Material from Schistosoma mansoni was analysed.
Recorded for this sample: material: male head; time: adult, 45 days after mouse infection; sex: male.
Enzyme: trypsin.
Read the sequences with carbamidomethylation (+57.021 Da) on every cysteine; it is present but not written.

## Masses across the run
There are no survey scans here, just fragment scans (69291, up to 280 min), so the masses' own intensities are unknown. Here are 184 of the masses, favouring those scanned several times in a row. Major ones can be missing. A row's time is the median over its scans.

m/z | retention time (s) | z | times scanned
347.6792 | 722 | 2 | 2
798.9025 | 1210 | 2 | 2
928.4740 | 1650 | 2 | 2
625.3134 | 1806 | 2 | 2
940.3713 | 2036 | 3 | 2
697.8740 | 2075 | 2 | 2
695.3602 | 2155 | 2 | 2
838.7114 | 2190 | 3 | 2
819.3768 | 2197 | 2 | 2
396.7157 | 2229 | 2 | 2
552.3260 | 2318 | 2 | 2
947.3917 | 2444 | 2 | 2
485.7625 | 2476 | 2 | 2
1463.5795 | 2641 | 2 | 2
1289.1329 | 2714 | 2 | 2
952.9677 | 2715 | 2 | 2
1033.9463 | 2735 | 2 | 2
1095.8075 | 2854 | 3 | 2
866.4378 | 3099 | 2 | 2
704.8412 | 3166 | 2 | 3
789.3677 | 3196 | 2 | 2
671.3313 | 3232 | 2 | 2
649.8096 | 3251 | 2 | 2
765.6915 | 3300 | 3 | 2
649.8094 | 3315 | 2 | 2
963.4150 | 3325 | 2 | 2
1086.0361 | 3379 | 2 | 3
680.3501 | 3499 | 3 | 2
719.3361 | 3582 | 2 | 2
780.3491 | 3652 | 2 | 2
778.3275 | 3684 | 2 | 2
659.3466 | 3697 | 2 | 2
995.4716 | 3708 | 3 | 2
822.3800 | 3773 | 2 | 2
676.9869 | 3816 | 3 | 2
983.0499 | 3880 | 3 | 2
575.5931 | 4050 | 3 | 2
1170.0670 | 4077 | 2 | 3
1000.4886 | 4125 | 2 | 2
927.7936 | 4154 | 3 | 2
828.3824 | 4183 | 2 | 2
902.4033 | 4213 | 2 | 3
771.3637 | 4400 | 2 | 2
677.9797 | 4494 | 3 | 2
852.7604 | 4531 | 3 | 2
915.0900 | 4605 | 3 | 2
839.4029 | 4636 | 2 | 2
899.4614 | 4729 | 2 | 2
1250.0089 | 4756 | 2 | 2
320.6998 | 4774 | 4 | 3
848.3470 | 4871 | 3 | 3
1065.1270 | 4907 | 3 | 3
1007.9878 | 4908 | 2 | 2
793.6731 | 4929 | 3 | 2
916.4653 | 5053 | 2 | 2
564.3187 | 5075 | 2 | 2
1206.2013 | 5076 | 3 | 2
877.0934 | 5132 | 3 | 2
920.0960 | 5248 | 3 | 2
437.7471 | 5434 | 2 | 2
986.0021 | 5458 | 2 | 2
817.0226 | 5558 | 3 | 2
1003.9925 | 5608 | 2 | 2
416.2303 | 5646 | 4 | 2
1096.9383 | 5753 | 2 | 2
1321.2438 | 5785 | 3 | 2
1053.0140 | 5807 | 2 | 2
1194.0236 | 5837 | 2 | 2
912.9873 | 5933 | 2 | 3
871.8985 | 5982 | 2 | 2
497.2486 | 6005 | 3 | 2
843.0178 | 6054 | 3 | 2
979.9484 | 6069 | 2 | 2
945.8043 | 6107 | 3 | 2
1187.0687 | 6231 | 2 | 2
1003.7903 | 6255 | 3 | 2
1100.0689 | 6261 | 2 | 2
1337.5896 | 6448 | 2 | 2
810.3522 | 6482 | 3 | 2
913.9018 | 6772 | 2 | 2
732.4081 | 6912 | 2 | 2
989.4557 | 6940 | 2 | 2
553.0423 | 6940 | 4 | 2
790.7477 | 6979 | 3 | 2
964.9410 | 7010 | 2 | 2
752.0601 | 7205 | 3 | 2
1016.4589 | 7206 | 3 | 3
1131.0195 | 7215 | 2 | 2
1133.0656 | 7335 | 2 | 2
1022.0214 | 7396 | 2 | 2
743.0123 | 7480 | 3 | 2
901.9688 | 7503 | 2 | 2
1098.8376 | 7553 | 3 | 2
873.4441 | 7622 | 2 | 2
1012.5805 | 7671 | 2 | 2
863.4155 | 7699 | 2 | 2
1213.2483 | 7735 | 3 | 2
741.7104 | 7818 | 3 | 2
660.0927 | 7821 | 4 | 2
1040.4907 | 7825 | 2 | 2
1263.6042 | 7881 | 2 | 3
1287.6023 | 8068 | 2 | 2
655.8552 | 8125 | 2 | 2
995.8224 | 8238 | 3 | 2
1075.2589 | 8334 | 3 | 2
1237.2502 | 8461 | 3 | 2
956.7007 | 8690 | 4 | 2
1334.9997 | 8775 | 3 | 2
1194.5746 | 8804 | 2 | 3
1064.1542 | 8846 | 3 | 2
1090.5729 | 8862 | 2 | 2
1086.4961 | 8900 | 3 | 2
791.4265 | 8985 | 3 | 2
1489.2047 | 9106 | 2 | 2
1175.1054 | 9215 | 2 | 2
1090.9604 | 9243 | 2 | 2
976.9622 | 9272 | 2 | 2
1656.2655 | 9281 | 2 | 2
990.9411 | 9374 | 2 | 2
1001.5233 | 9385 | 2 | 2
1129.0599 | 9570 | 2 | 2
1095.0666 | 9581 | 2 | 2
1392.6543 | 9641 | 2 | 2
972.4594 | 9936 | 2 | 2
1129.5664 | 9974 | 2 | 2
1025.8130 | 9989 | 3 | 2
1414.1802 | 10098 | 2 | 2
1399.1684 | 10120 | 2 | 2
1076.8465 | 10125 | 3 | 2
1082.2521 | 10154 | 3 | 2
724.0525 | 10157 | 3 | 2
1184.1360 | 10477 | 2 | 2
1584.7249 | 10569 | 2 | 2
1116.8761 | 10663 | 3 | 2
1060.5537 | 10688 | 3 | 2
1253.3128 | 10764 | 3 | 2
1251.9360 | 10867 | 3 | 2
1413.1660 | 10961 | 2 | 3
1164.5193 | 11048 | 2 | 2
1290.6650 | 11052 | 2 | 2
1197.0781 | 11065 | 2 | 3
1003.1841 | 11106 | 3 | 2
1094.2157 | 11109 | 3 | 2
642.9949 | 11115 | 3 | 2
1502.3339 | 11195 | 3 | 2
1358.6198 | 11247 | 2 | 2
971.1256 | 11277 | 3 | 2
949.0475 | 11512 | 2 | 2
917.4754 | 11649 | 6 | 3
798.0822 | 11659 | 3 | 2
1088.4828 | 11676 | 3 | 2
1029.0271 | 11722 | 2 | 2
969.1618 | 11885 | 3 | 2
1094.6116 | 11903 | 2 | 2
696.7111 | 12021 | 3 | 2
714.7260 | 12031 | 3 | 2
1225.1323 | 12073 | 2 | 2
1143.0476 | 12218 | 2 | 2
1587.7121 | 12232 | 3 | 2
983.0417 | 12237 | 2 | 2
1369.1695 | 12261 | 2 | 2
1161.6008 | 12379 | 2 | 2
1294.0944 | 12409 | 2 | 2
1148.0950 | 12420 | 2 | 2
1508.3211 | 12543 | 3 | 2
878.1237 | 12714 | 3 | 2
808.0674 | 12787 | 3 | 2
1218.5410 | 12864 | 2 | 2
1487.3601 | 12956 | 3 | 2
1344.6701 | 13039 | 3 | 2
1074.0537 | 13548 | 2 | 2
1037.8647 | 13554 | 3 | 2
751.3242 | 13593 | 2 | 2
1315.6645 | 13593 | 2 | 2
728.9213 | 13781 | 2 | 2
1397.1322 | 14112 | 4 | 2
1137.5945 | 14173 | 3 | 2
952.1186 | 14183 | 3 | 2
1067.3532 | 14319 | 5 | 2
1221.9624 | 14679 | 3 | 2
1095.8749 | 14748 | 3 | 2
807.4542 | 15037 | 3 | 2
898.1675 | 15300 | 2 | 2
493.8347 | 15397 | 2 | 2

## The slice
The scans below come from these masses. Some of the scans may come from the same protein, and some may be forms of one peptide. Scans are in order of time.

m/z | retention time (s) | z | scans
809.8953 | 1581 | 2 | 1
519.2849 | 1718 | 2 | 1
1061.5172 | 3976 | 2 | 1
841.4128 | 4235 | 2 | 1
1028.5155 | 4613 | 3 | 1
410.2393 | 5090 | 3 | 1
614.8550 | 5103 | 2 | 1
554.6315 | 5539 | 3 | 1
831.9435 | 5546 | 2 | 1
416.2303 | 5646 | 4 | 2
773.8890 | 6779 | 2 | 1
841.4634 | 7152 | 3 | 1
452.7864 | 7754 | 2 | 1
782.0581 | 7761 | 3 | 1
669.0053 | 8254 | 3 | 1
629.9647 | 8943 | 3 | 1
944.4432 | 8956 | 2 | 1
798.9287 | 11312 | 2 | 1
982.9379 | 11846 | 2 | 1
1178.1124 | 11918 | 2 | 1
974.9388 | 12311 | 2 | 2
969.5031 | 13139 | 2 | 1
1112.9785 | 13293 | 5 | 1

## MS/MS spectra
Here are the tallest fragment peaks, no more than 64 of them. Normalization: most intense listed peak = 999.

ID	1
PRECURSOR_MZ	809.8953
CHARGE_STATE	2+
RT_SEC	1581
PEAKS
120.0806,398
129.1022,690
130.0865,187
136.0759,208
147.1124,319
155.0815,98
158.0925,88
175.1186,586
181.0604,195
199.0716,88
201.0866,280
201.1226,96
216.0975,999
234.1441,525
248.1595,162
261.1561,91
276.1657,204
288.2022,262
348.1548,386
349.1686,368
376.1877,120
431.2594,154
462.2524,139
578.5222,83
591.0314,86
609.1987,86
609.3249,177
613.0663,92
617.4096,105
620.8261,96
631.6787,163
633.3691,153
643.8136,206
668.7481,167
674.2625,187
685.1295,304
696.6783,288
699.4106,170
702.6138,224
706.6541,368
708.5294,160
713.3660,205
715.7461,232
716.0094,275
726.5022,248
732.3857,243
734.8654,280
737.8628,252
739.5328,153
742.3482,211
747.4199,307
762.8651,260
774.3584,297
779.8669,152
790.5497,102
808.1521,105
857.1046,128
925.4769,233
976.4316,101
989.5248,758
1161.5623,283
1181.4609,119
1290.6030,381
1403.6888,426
Possible peptides:
1) SQLEGDARPGMTQTK, good
What each peak is:
mz,ion
129.1022,y1-18
130.0865,y1-17
147.1124,y1
199.0716,b2-17
216.0975,b2
248.1595,y2
989.5248,y9
1161.5623,y11
1290.6030,y12
1403.6888,y13

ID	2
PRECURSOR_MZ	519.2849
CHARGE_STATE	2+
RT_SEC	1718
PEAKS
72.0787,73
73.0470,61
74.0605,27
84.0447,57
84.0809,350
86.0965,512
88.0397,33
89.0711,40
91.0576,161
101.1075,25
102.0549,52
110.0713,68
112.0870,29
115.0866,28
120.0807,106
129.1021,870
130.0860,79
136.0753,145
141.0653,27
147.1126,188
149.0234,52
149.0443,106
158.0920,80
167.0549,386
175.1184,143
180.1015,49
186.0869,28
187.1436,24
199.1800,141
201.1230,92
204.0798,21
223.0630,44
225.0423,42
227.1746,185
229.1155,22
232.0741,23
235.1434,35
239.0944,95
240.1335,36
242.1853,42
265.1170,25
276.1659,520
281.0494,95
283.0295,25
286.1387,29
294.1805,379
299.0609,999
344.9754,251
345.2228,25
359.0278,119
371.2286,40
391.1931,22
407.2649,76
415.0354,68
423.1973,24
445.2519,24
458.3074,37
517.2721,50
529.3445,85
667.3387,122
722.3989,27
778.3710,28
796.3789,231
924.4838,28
Possible peptides:
1) LKEYLDTR, firm
What each peak is:
mz,ion
74.0605,imm. T
84.0447,imm. E-18
84.0809,imm. K-17
86.0965,imm. L/I
88.0397,imm. D
101.1075,imm. K
102.0549,imm. E
112.0870,imm. R-17
136.0753,imm. Y
158.0920,y1-17
175.1184,y1
242.1853,b2
276.1659,y2
371.2286,b3
391.1931,y3
667.3387,y5
778.3710,y6-18
796.3789,y6
924.4838,y7

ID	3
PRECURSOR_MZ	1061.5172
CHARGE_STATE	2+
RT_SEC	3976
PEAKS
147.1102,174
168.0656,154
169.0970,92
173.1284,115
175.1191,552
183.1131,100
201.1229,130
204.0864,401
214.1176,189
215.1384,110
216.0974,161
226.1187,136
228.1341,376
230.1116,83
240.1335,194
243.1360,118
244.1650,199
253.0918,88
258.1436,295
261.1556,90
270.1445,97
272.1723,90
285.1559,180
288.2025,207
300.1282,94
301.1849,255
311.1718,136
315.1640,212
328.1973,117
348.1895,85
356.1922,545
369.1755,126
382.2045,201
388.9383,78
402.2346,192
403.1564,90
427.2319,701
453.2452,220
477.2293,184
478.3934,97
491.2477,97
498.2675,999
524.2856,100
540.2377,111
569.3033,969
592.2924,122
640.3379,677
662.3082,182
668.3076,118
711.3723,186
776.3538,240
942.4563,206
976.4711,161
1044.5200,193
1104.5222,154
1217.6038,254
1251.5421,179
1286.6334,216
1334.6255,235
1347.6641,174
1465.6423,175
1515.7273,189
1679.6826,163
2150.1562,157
Possible peptides:
1) LNSSSSTVEIQSINNANESK, good
What each peak is:
mz,ion
147.1102,y1
228.1341,b2
315.1640,b3
477.2293,y4
662.3082,y6
776.3538,y7
976.4711,y9
1104.5222,y10
1217.6038,y11

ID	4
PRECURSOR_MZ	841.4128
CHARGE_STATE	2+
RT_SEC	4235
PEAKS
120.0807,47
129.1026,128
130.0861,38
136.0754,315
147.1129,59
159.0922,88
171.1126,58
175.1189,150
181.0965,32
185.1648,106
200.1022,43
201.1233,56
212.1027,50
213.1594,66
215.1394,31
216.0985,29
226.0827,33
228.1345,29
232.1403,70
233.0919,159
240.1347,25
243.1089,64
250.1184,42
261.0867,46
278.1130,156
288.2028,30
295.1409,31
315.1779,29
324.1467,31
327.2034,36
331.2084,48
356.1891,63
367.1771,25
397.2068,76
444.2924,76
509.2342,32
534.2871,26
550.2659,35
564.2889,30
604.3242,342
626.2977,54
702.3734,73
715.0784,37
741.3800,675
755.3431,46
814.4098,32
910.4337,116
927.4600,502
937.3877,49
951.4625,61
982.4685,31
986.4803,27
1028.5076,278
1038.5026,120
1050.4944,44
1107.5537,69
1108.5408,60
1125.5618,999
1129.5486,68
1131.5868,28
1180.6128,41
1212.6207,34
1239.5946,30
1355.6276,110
Possible peptides:
1) VINPEFNIEAHENR, good
What each peak is:
mz,ion
120.0807,imm. F
175.1189,y1
185.1648,a2
213.1594,b2
327.2034,b3
626.2977,y5
755.3431,y6
814.4098,b7
982.4685,y8
1129.5486,y9
1355.6276,y11

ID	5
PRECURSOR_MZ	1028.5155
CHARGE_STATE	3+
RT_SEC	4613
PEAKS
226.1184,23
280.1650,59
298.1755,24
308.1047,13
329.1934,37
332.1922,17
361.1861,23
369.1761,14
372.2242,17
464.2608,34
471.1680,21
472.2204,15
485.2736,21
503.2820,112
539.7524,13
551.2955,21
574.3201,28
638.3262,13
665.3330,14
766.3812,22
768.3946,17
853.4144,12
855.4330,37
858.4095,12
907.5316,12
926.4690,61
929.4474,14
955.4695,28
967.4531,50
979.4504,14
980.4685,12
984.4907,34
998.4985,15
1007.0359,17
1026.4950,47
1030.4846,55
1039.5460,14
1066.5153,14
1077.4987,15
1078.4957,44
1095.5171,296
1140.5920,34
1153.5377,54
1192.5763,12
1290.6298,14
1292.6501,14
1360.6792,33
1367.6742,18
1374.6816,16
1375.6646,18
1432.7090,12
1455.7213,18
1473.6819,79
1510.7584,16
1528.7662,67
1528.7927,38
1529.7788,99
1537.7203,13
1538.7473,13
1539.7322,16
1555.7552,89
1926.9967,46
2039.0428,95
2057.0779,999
Possible peptides: unknown

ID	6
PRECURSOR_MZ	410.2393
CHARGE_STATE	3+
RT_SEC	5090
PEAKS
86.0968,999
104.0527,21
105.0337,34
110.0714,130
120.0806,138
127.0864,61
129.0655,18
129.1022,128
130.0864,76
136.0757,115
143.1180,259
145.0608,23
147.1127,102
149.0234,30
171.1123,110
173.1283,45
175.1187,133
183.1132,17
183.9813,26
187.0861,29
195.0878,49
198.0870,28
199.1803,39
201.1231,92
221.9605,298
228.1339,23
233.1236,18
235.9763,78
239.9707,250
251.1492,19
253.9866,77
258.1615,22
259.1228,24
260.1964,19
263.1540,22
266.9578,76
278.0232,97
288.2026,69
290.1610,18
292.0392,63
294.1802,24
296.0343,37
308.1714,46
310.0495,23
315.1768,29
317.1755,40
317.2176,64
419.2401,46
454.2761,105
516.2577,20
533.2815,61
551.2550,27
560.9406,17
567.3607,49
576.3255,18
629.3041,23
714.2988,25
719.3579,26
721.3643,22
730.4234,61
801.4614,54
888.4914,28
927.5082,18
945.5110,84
Possible peptides:
1) LGLGSAYLHGLK, firm
What each peak is:
mz,ion
86.0968,imm. L/I
110.0714,imm. H
129.1022,y1-18
130.0864,y1-17
136.0757,imm. Y
143.1180,a2
145.0608,internal GS
147.1127,y1
171.1123,b2
195.0878,internal HG
228.1339,internal GLG
251.1492,internal LH
260.1964,y2
308.1714,internal LHG
317.2176,y3
454.2761,y4
567.3607,y5
730.4234,y6
801.4614,y7
888.4914,y8
927.5082,y9-18
945.5110,y9

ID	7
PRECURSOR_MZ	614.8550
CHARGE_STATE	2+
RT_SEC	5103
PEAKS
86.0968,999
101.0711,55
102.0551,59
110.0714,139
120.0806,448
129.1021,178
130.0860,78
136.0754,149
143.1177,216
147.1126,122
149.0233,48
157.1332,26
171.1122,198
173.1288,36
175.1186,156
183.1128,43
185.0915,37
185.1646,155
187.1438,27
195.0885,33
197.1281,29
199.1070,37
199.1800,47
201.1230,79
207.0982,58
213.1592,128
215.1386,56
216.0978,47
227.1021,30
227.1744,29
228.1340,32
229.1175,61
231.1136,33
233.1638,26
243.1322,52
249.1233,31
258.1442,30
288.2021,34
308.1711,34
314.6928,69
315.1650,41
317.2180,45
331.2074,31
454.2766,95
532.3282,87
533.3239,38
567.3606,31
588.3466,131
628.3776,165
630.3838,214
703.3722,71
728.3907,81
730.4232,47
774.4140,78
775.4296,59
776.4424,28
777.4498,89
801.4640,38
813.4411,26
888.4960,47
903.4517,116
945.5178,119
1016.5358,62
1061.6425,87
The same neutral mass as scan 6, in a different charge state and at about the same time. The peaks in common include scan 6's y1, y3, y4, y5, y6, y7, y8 and y9.
Possible peptides:
1) LGLGSAYLHGLK, firm
What each peak is:
mz,ion
86.0968,imm. L/I
110.0714,imm. H
129.1021,y1-18
130.0860,y1-17
136.0754,imm. Y
143.1177,a2
147.1126,y1
171.1122,b2
216.0978,internal GSA
228.1340,internal GLG
258.1442,internal LGS
308.1711,internal LHG
315.1650,internal GLGS
317.2180,y3
454.2766,y4
567.3606,y5
730.4232,y6
775.4296,b8
801.4640,y7
888.4960,y8
945.5178,y9

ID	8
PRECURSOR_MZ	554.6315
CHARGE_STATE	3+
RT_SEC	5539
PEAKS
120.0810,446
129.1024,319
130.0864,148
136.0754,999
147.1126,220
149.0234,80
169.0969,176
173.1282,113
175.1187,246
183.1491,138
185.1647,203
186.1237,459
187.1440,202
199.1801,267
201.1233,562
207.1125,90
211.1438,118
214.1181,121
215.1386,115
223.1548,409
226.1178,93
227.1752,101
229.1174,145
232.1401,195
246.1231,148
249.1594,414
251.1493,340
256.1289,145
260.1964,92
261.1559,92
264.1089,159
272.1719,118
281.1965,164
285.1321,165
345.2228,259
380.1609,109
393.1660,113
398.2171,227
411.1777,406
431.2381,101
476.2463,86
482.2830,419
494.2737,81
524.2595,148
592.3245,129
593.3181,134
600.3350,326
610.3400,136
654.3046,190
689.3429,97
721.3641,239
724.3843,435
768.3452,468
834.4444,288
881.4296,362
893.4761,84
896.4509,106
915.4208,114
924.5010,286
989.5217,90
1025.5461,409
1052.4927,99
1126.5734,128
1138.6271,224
Possible peptides:
1) SWHIITSINQHLGR, firm
What each peak is:
mz,ion
175.1187,y1
232.1401,y2
246.1231,a2
345.2228,y3
393.1660,b3-18
411.1777,b3
482.2830,y4
524.2595,b4
593.3181,y5-17
610.3400,y5
724.3843,y6
924.5010,y8
1025.5461,y9
1138.6271,y10

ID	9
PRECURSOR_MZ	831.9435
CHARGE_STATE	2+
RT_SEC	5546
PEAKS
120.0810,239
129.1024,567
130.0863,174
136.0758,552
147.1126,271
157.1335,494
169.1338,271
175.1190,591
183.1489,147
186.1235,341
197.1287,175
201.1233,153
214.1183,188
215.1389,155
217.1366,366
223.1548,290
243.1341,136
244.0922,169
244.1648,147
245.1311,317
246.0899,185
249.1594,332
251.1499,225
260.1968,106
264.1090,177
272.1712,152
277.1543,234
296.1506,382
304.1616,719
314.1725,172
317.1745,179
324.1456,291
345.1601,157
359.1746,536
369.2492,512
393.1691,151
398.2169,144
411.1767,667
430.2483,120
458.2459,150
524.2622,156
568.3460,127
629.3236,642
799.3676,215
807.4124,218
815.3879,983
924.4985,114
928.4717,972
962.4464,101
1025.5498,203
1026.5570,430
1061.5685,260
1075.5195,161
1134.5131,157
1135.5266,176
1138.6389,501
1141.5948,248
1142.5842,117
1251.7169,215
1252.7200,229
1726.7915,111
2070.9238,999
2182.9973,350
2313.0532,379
Possible peptides:
1) SWHIITSINQHLGR at M+1, good
What each peak is:
mz,ion
175.1190,y1
393.1691,b3-18
411.1767,b3
524.2622,b4
807.4124,b7-18
924.4985,y8
1025.5498,y9
1026.5570,y9 isotope
1138.6389,y10
1251.7169,y11
1252.7200,y11 isotope

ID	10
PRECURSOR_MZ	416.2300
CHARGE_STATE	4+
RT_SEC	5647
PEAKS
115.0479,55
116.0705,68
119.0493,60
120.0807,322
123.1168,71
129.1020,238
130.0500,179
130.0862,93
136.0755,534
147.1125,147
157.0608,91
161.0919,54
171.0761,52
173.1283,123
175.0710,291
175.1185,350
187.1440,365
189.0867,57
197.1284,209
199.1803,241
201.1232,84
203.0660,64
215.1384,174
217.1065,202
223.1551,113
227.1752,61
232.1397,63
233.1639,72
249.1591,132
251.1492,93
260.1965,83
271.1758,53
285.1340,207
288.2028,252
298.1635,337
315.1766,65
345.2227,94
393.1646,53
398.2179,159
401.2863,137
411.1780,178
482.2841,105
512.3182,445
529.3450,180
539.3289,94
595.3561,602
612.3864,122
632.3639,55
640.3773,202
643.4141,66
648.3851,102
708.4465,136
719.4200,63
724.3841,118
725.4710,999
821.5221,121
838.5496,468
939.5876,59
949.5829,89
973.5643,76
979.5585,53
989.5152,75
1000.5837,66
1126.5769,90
Same neutral mass as scan 8, in a different charge state, but 2 min later. Recurring here: scan 8's b3, y1, y2, y3, y4 and y6.
Possible peptides:
1) SWHIITSINQHLGR, good
2) LLLYTEDDAVQLIR, speculative
What each peak is for the leading candidate:
mz,ion
175.1185,y1
232.1397,y2
345.2227,y3
393.1646,b3-18
411.1780,b3
482.2841,y4
724.3841,y6

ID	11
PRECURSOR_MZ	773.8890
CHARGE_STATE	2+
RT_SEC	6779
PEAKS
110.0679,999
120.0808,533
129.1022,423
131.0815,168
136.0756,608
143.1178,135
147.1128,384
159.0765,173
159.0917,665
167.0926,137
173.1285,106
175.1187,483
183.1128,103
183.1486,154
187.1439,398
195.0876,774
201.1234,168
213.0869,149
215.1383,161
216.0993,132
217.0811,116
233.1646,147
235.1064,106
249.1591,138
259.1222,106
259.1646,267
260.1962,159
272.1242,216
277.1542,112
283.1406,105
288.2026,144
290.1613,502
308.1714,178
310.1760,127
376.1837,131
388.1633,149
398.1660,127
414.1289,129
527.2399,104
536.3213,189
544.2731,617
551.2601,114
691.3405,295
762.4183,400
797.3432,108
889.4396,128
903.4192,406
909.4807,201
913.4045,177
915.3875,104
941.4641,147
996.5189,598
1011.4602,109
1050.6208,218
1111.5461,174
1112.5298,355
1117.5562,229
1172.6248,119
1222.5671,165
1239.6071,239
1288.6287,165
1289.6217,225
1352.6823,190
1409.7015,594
Possible peptides:
1) HGLQDSFPETFLR, firm
What each peak is:
mz,ion
120.0808,imm. F
167.0926,a2
175.1187,y1
195.0876,b2
288.2026,y2
290.1613,b3-18
308.1714,b3
536.3213,y4
551.2601,b5
762.4183,y6
909.4807,y7
996.5189,y8
1011.4602,b9
1111.5461,y9
1222.5671,y10-17
1239.6071,y10
1352.6823,y11
1409.7015,y12

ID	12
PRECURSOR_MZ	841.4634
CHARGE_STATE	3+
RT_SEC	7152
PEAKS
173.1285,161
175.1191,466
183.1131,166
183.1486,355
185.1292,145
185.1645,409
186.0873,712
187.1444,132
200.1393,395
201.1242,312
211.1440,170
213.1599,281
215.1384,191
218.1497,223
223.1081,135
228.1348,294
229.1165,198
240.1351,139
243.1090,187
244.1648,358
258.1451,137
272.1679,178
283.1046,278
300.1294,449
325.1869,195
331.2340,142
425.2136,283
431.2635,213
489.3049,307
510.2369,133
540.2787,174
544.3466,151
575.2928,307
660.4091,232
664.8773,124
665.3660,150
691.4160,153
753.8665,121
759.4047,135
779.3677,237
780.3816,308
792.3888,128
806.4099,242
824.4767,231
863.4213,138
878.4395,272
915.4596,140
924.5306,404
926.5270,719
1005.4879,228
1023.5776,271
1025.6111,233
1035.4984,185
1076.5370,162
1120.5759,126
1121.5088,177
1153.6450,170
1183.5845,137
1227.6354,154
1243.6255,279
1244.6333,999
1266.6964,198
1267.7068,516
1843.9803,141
Possible peptides: no reliable match

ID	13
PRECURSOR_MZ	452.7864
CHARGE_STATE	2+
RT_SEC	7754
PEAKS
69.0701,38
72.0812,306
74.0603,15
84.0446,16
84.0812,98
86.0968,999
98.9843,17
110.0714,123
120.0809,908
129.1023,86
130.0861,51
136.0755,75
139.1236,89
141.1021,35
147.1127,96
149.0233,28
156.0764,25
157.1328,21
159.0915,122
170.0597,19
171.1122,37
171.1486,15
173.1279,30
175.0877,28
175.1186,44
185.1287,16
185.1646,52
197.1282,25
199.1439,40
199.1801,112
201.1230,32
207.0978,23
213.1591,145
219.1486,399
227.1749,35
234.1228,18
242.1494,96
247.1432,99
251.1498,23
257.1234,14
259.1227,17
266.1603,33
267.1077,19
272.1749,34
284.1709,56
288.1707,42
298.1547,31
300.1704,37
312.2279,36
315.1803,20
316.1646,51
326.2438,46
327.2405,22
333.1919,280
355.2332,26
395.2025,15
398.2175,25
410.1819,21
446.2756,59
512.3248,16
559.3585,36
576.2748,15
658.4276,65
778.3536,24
Possible peptides:
1) FVVLIWK, firm
What each peak is:
mz,ion
72.0812,imm. V
84.0812,imm. K-17
86.0968,imm. L/I
120.0809,imm. F
129.1023,y1-18
130.0861,y1-17
147.1127,y1
159.0915,imm. W
171.1486,internal VV-28
185.1646,internal VL-28
199.1439,internal VV
199.1801,internal LI-28
213.1591,internal VL
219.1486,a2
227.1749,internal LI
247.1432,b2
272.1749,internal IW-28
300.1704,internal IW
312.2279,internal VVL
315.1803,y2-18
316.1646,y2-17
326.2438,internal VLI
333.1919,y2
446.2756,y3
512.3248,internal VLIW
559.3585,y4
658.4276,y5

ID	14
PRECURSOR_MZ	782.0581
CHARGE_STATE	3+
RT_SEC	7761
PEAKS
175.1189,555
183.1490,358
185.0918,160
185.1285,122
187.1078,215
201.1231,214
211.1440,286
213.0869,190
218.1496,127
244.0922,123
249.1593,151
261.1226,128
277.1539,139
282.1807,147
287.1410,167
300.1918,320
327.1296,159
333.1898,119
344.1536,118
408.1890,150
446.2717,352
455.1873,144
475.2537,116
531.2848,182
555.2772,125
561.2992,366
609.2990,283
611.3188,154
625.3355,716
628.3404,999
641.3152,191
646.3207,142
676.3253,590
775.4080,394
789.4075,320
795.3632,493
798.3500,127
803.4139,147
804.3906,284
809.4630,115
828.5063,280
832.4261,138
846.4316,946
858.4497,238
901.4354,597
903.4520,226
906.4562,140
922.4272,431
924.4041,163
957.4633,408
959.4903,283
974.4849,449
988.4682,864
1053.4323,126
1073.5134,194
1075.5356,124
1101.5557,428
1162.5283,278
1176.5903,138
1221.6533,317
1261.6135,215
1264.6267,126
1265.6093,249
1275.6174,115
Possible peptides: no peptide assigned
Part of the spectrum fits: AFVHWYVGEGM[Oxidation]EEGEFSEAR (3+), giving y1 175.1189, y5 609.2990, b5 641.3152, y7 795.3632, b7 903.4520, y8 924.4041

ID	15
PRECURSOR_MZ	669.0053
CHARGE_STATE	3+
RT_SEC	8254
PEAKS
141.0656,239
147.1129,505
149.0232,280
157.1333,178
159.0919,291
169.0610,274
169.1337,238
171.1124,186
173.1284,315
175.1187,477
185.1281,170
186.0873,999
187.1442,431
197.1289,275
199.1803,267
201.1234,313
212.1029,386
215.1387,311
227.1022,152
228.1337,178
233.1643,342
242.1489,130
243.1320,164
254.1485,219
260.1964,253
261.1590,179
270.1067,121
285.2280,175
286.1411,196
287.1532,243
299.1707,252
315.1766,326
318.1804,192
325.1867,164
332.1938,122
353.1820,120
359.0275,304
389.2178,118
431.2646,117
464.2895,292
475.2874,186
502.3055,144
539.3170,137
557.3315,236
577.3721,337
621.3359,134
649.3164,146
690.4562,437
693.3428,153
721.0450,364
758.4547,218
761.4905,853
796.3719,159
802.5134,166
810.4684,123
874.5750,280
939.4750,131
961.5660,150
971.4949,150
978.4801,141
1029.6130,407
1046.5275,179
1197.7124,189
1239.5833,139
Possible peptides: not identified

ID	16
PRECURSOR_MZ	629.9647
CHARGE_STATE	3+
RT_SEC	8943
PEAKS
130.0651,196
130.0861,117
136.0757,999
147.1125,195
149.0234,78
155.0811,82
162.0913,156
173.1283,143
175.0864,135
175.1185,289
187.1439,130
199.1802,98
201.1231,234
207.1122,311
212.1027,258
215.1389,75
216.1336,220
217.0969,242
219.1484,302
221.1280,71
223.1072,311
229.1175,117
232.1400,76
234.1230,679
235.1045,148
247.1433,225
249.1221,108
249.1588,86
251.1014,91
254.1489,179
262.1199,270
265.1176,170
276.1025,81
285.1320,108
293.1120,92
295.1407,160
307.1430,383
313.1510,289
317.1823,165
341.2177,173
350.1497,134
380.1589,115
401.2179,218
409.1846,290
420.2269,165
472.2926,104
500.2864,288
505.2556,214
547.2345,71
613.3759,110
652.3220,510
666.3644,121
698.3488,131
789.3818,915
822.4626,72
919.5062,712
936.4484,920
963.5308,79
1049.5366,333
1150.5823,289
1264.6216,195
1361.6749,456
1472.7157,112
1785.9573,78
Possible peptides:
1) FSYEPNTLFHFCLGR, firm
What each peak is:
mz,ion
136.0757,imm. Y
175.1185,y1
187.1439,internal TL-28
207.1122,a2
212.1027,internal PN
215.1389,internal TL
217.0969,b2-18
223.1072,internal SY-28
232.1400,y2
235.1045,b2
251.1014,internal SY
265.1176,internal YE-28
285.1320,internal FH
293.1120,internal YE
295.1407,internal PNT-18
313.1510,internal PNT
380.1589,b3-18
505.2556,y4
652.3220,y5
789.3818,y6
936.4484,y7
1049.5366,y8
1150.5823,y9
1264.6216,y10
1361.6749,y11
1472.7157,y12-18
Apparently also in the isolation window: NFFVFTSKPGVFVICK (3+), giving y1 147.1125, b2 262.1199, y2 307.1430, b3 409.1846, y3 420.2269, y5 666.3644, y8 919.5062

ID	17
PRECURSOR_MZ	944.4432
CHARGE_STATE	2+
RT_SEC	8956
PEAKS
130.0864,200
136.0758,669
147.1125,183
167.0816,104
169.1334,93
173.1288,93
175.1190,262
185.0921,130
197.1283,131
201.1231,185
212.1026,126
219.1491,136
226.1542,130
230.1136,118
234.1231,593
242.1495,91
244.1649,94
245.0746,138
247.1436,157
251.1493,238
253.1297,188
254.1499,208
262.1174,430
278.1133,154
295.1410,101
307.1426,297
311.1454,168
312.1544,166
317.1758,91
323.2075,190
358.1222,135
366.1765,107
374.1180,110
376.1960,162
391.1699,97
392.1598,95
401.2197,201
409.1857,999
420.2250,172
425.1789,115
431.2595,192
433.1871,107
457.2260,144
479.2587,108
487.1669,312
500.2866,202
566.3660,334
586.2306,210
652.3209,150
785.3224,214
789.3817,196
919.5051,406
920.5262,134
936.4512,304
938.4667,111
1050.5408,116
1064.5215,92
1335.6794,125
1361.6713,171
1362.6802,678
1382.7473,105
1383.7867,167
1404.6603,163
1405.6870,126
Same neutral mass as scan 16, in a different charge state and at about the same time. The peaks in common include that scan's y1, y5, y6, y7 and y11.
Possible peptides:
1) FSYEPNTLFHFCLGR, good
What each peak is:
mz,ion
136.0758,imm. Y
175.1190,y1
652.3209,y5
789.3817,y6
936.4512,y7
1361.6713,y11

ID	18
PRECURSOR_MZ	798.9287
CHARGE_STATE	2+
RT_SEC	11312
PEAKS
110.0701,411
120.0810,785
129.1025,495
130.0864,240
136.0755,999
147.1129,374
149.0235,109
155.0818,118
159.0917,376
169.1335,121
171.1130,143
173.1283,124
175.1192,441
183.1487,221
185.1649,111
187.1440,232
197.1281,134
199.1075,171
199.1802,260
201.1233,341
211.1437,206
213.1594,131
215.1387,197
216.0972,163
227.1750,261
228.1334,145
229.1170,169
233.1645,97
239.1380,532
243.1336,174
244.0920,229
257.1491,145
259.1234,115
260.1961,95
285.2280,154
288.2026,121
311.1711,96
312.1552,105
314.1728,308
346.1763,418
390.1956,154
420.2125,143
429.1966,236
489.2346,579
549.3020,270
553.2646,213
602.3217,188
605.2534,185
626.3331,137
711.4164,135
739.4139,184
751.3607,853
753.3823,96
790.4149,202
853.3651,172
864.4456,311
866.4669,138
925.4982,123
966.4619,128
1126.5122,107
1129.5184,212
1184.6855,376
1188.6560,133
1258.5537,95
Possible peptides:
1) [Acetyl]-TLYSIILPTYNEK, firm
What each peak is:
mz,ion
129.1025,y1-18
130.0864,y1-17
136.0755,imm. Y
147.1129,y1
239.1380,b2-18
257.1491,b2
390.1956,y3
420.2125,b3
489.2346,b4-18
553.2646,y4
602.3217,b5-18
605.2534,internal PTYNE
751.3607,y6
790.4149,precursor-17^2+
864.4456,y7

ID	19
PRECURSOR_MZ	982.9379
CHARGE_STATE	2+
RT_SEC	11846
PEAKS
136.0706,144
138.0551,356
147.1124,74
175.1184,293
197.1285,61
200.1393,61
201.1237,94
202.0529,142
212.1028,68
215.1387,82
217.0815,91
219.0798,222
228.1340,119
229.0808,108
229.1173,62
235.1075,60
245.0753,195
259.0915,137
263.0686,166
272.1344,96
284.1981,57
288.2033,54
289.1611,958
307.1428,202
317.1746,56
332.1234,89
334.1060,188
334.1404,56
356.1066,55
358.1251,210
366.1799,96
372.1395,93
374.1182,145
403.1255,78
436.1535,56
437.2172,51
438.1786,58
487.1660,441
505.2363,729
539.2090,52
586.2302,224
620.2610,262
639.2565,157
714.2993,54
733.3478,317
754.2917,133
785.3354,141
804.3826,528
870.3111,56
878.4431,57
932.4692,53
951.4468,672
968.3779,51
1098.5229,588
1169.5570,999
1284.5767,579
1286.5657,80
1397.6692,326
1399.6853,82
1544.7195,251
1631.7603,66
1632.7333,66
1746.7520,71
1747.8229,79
Possible peptides:
1) AM[Oxidation]DSFLDAFFALDTDNR, firm
What each peak is:
mz,ion
175.1184,y1
201.1237,internal LD-28
217.0815,internal DT
219.0798,b2
229.1173,internal LD
235.1075,internal SF
263.0686,internal M[Oxidation]D
272.1344,y2-17
289.1611,y2
334.1060,b3
334.1404,internal DAF
366.1799,internal AFF
403.1255,b4-18
437.2172,internal AFFA
505.2363,y4
620.2610,y5
733.3478,y6
804.3826,y7
951.4468,y8
1098.5229,y9
1169.5570,y10
1284.5767,y11
1397.6692,y12
1544.7195,y13
1631.7603,y14

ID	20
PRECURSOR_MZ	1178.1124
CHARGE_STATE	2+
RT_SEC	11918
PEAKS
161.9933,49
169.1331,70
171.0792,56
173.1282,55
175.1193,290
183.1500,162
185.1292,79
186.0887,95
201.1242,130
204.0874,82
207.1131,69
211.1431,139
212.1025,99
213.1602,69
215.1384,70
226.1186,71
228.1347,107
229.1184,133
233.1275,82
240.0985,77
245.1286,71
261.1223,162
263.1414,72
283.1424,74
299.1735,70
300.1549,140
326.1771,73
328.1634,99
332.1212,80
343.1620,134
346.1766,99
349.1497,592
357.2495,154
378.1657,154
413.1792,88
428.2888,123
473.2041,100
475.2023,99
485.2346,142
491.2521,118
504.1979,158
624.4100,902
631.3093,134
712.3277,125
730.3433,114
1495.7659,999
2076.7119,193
Possible peptides:
1) NAYVDLALPFTSFYEPVAPIK, good
What each peak is:
mz,ion
183.1500,internal LP-28
185.1292,internal LA
186.0887,b2
201.1242,internal DL-28
211.1431,internal LP
229.1184,internal DL
245.1286,internal PF
263.1414,internal YV
300.1549,internal DLA
328.1634,internal PFT-18
332.1212,b3-17
346.1766,internal PFT
349.1497,b3
357.2495,y3
378.1657,internal YVD
428.2888,y4
491.2521,internal YVDL
624.4100,y6
730.3433,b7-17
1495.7659,y13

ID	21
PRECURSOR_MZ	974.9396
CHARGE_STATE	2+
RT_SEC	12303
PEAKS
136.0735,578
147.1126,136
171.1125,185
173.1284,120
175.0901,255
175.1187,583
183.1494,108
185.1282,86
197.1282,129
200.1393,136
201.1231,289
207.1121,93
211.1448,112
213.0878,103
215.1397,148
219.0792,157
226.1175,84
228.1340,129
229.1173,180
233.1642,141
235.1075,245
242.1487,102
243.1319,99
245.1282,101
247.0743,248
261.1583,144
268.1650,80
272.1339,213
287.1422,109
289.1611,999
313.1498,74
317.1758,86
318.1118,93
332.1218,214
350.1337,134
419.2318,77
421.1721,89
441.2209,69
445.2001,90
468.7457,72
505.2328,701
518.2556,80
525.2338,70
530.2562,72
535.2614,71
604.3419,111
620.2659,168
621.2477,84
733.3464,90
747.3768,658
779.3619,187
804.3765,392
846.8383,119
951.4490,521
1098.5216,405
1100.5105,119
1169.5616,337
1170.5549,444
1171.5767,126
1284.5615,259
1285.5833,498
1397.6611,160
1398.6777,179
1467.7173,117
Compared with scan 19, this peptide measures about 16.00 Da lighter. The peaks in common include that scan's y5, y6, y7, y8, y9, y10, y11 and y12. Shifted by that mass: that scan's b3 to 318.1118.
Possible peptides:
1) AMDSFLDAFFALDTDNR, firm
What each peak is:
mz,ion
175.0901,a2
175.1187,y1
272.1339,y2-17
289.1611,y2
318.1118,b3
332.1218,internal DSF-18
350.1337,internal DSF
505.2328,y4
620.2659,y5
733.3464,y6
804.3765,y7
951.4490,y8
1098.5216,y9
1169.5616,y10
1170.5549,y10 isotope
1284.5615,y11
1397.6611,y12

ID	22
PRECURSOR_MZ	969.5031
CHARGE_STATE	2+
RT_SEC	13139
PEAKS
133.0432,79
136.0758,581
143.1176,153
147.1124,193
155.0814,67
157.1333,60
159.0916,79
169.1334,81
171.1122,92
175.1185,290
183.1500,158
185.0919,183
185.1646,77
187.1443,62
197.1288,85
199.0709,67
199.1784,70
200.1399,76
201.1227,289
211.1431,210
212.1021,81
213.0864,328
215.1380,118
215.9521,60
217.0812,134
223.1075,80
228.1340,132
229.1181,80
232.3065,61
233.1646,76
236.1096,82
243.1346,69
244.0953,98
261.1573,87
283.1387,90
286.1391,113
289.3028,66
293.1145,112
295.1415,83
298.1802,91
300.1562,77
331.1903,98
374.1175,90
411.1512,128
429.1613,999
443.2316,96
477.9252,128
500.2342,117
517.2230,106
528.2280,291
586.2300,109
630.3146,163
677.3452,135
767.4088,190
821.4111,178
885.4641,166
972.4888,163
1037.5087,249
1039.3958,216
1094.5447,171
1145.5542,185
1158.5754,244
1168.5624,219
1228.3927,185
Possible peptides: no confident match

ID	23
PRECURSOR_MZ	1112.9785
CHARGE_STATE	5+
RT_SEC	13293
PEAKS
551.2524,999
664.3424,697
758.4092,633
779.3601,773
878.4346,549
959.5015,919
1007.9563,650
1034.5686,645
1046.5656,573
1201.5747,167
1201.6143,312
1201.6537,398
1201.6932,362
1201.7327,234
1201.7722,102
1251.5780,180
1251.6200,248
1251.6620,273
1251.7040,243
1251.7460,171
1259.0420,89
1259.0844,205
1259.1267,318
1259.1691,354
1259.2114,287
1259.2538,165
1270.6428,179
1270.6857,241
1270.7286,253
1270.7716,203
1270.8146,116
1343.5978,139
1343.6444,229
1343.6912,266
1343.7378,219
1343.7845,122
Possible peptides: unidentified

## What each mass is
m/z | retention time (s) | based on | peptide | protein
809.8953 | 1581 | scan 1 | SQLEGDARPGMTQTK | Luc7-like protein 3 (C4Q5Y3)
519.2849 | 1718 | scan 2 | LKEYLDTR | Putative tegumental protein; Tegumental antigen (A0A3Q0KHY3)
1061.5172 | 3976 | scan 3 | LNSSSSTVEIQSINNANESK | Dynactin subunit 4 (G4VLH7)
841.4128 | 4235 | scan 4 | VINPEFNIEAHENR | E1 ubiquitin-activating enzyme (A0A3Q0KRK3)
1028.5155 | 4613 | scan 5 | unlabelled | -
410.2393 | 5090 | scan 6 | LGLGSAYLHGLK | DPM
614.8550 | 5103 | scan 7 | LGLGSAYLHGLK | DPM
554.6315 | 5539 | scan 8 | SWHIITSINQHLGR | Putative tegumental protein; Tegumental antigen (A0A3Q0KHY3)
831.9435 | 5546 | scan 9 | SWHIITSINQHLGR at M+1 | Putative tegumental protein; Tegumental antigen (A0A3Q0KHY3)
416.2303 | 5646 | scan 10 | SWHIITSINQHLGR | Putative tegumental protein; Tegumental antigen (A0A3Q0KHY3)
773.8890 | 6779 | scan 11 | HGLQDSFPETFLR | Putative tegumental protein; Tegumental antigen (A0A3Q0KHY3)
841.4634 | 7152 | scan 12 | unlabelled | -
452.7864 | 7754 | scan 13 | FVVLIWK | Putative tegumental protein; Tegumental antigen (A0A3Q0KHY3)
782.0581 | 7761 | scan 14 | unlabelled | -
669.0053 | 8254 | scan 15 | unlabelled | -
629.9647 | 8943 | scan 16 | FSYEPNTLFHFCLGR | Putative tegumental protein; Tegumental antigen (A0A3Q0KHY3)
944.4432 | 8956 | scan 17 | FSYEPNTLFHFCLGR | Putative tegumental protein; Tegumental antigen (A0A3Q0KHY3)
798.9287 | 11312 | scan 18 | [Acetyl]-TLYSIILPTYNEK | DPM
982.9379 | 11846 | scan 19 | AM[Oxidation]DSFLDAFFALDTDNR | Putative tegumental protein; Tegumental antigen (A0A3Q0KHY3)
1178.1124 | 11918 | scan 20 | NAYVDLALPFTSFYEPVAPIK | E1 ubiquitin-activating enzyme (A0A3Q0KRK3)
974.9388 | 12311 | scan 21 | AMDSFLDAFFALDTDNR | Putative tegumental protein; Tegumental antigen (A0A3Q0KHY3)
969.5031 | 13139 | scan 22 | unlabelled | -
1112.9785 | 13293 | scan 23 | unlabelled | -

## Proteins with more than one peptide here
- Scans 2, 8, 9, 10, 11, 13, 16, 17, 19 and 21: 6 peptides of Putative tegumental protein; Tegumental antigen (A0A3Q0KHY3). These scans cover residues 22-38, 53-65, 155-162 and 166-201 of its 206 residues.
- Scans 4 and 20: 2 peptides of E1 ubiquitin-activating enzyme (A0A3Q0KRK3). These scans cover residues 537-550 and 926-946 of its 1057 residues.
- Scans 6, 7 and 18: 2 peptides of Dolichol-phosphate mannosyltransferase subunit 1 (DPM, Q9GYZ1). These scans cover residues 2-14 and 73-84 of its 237 residues.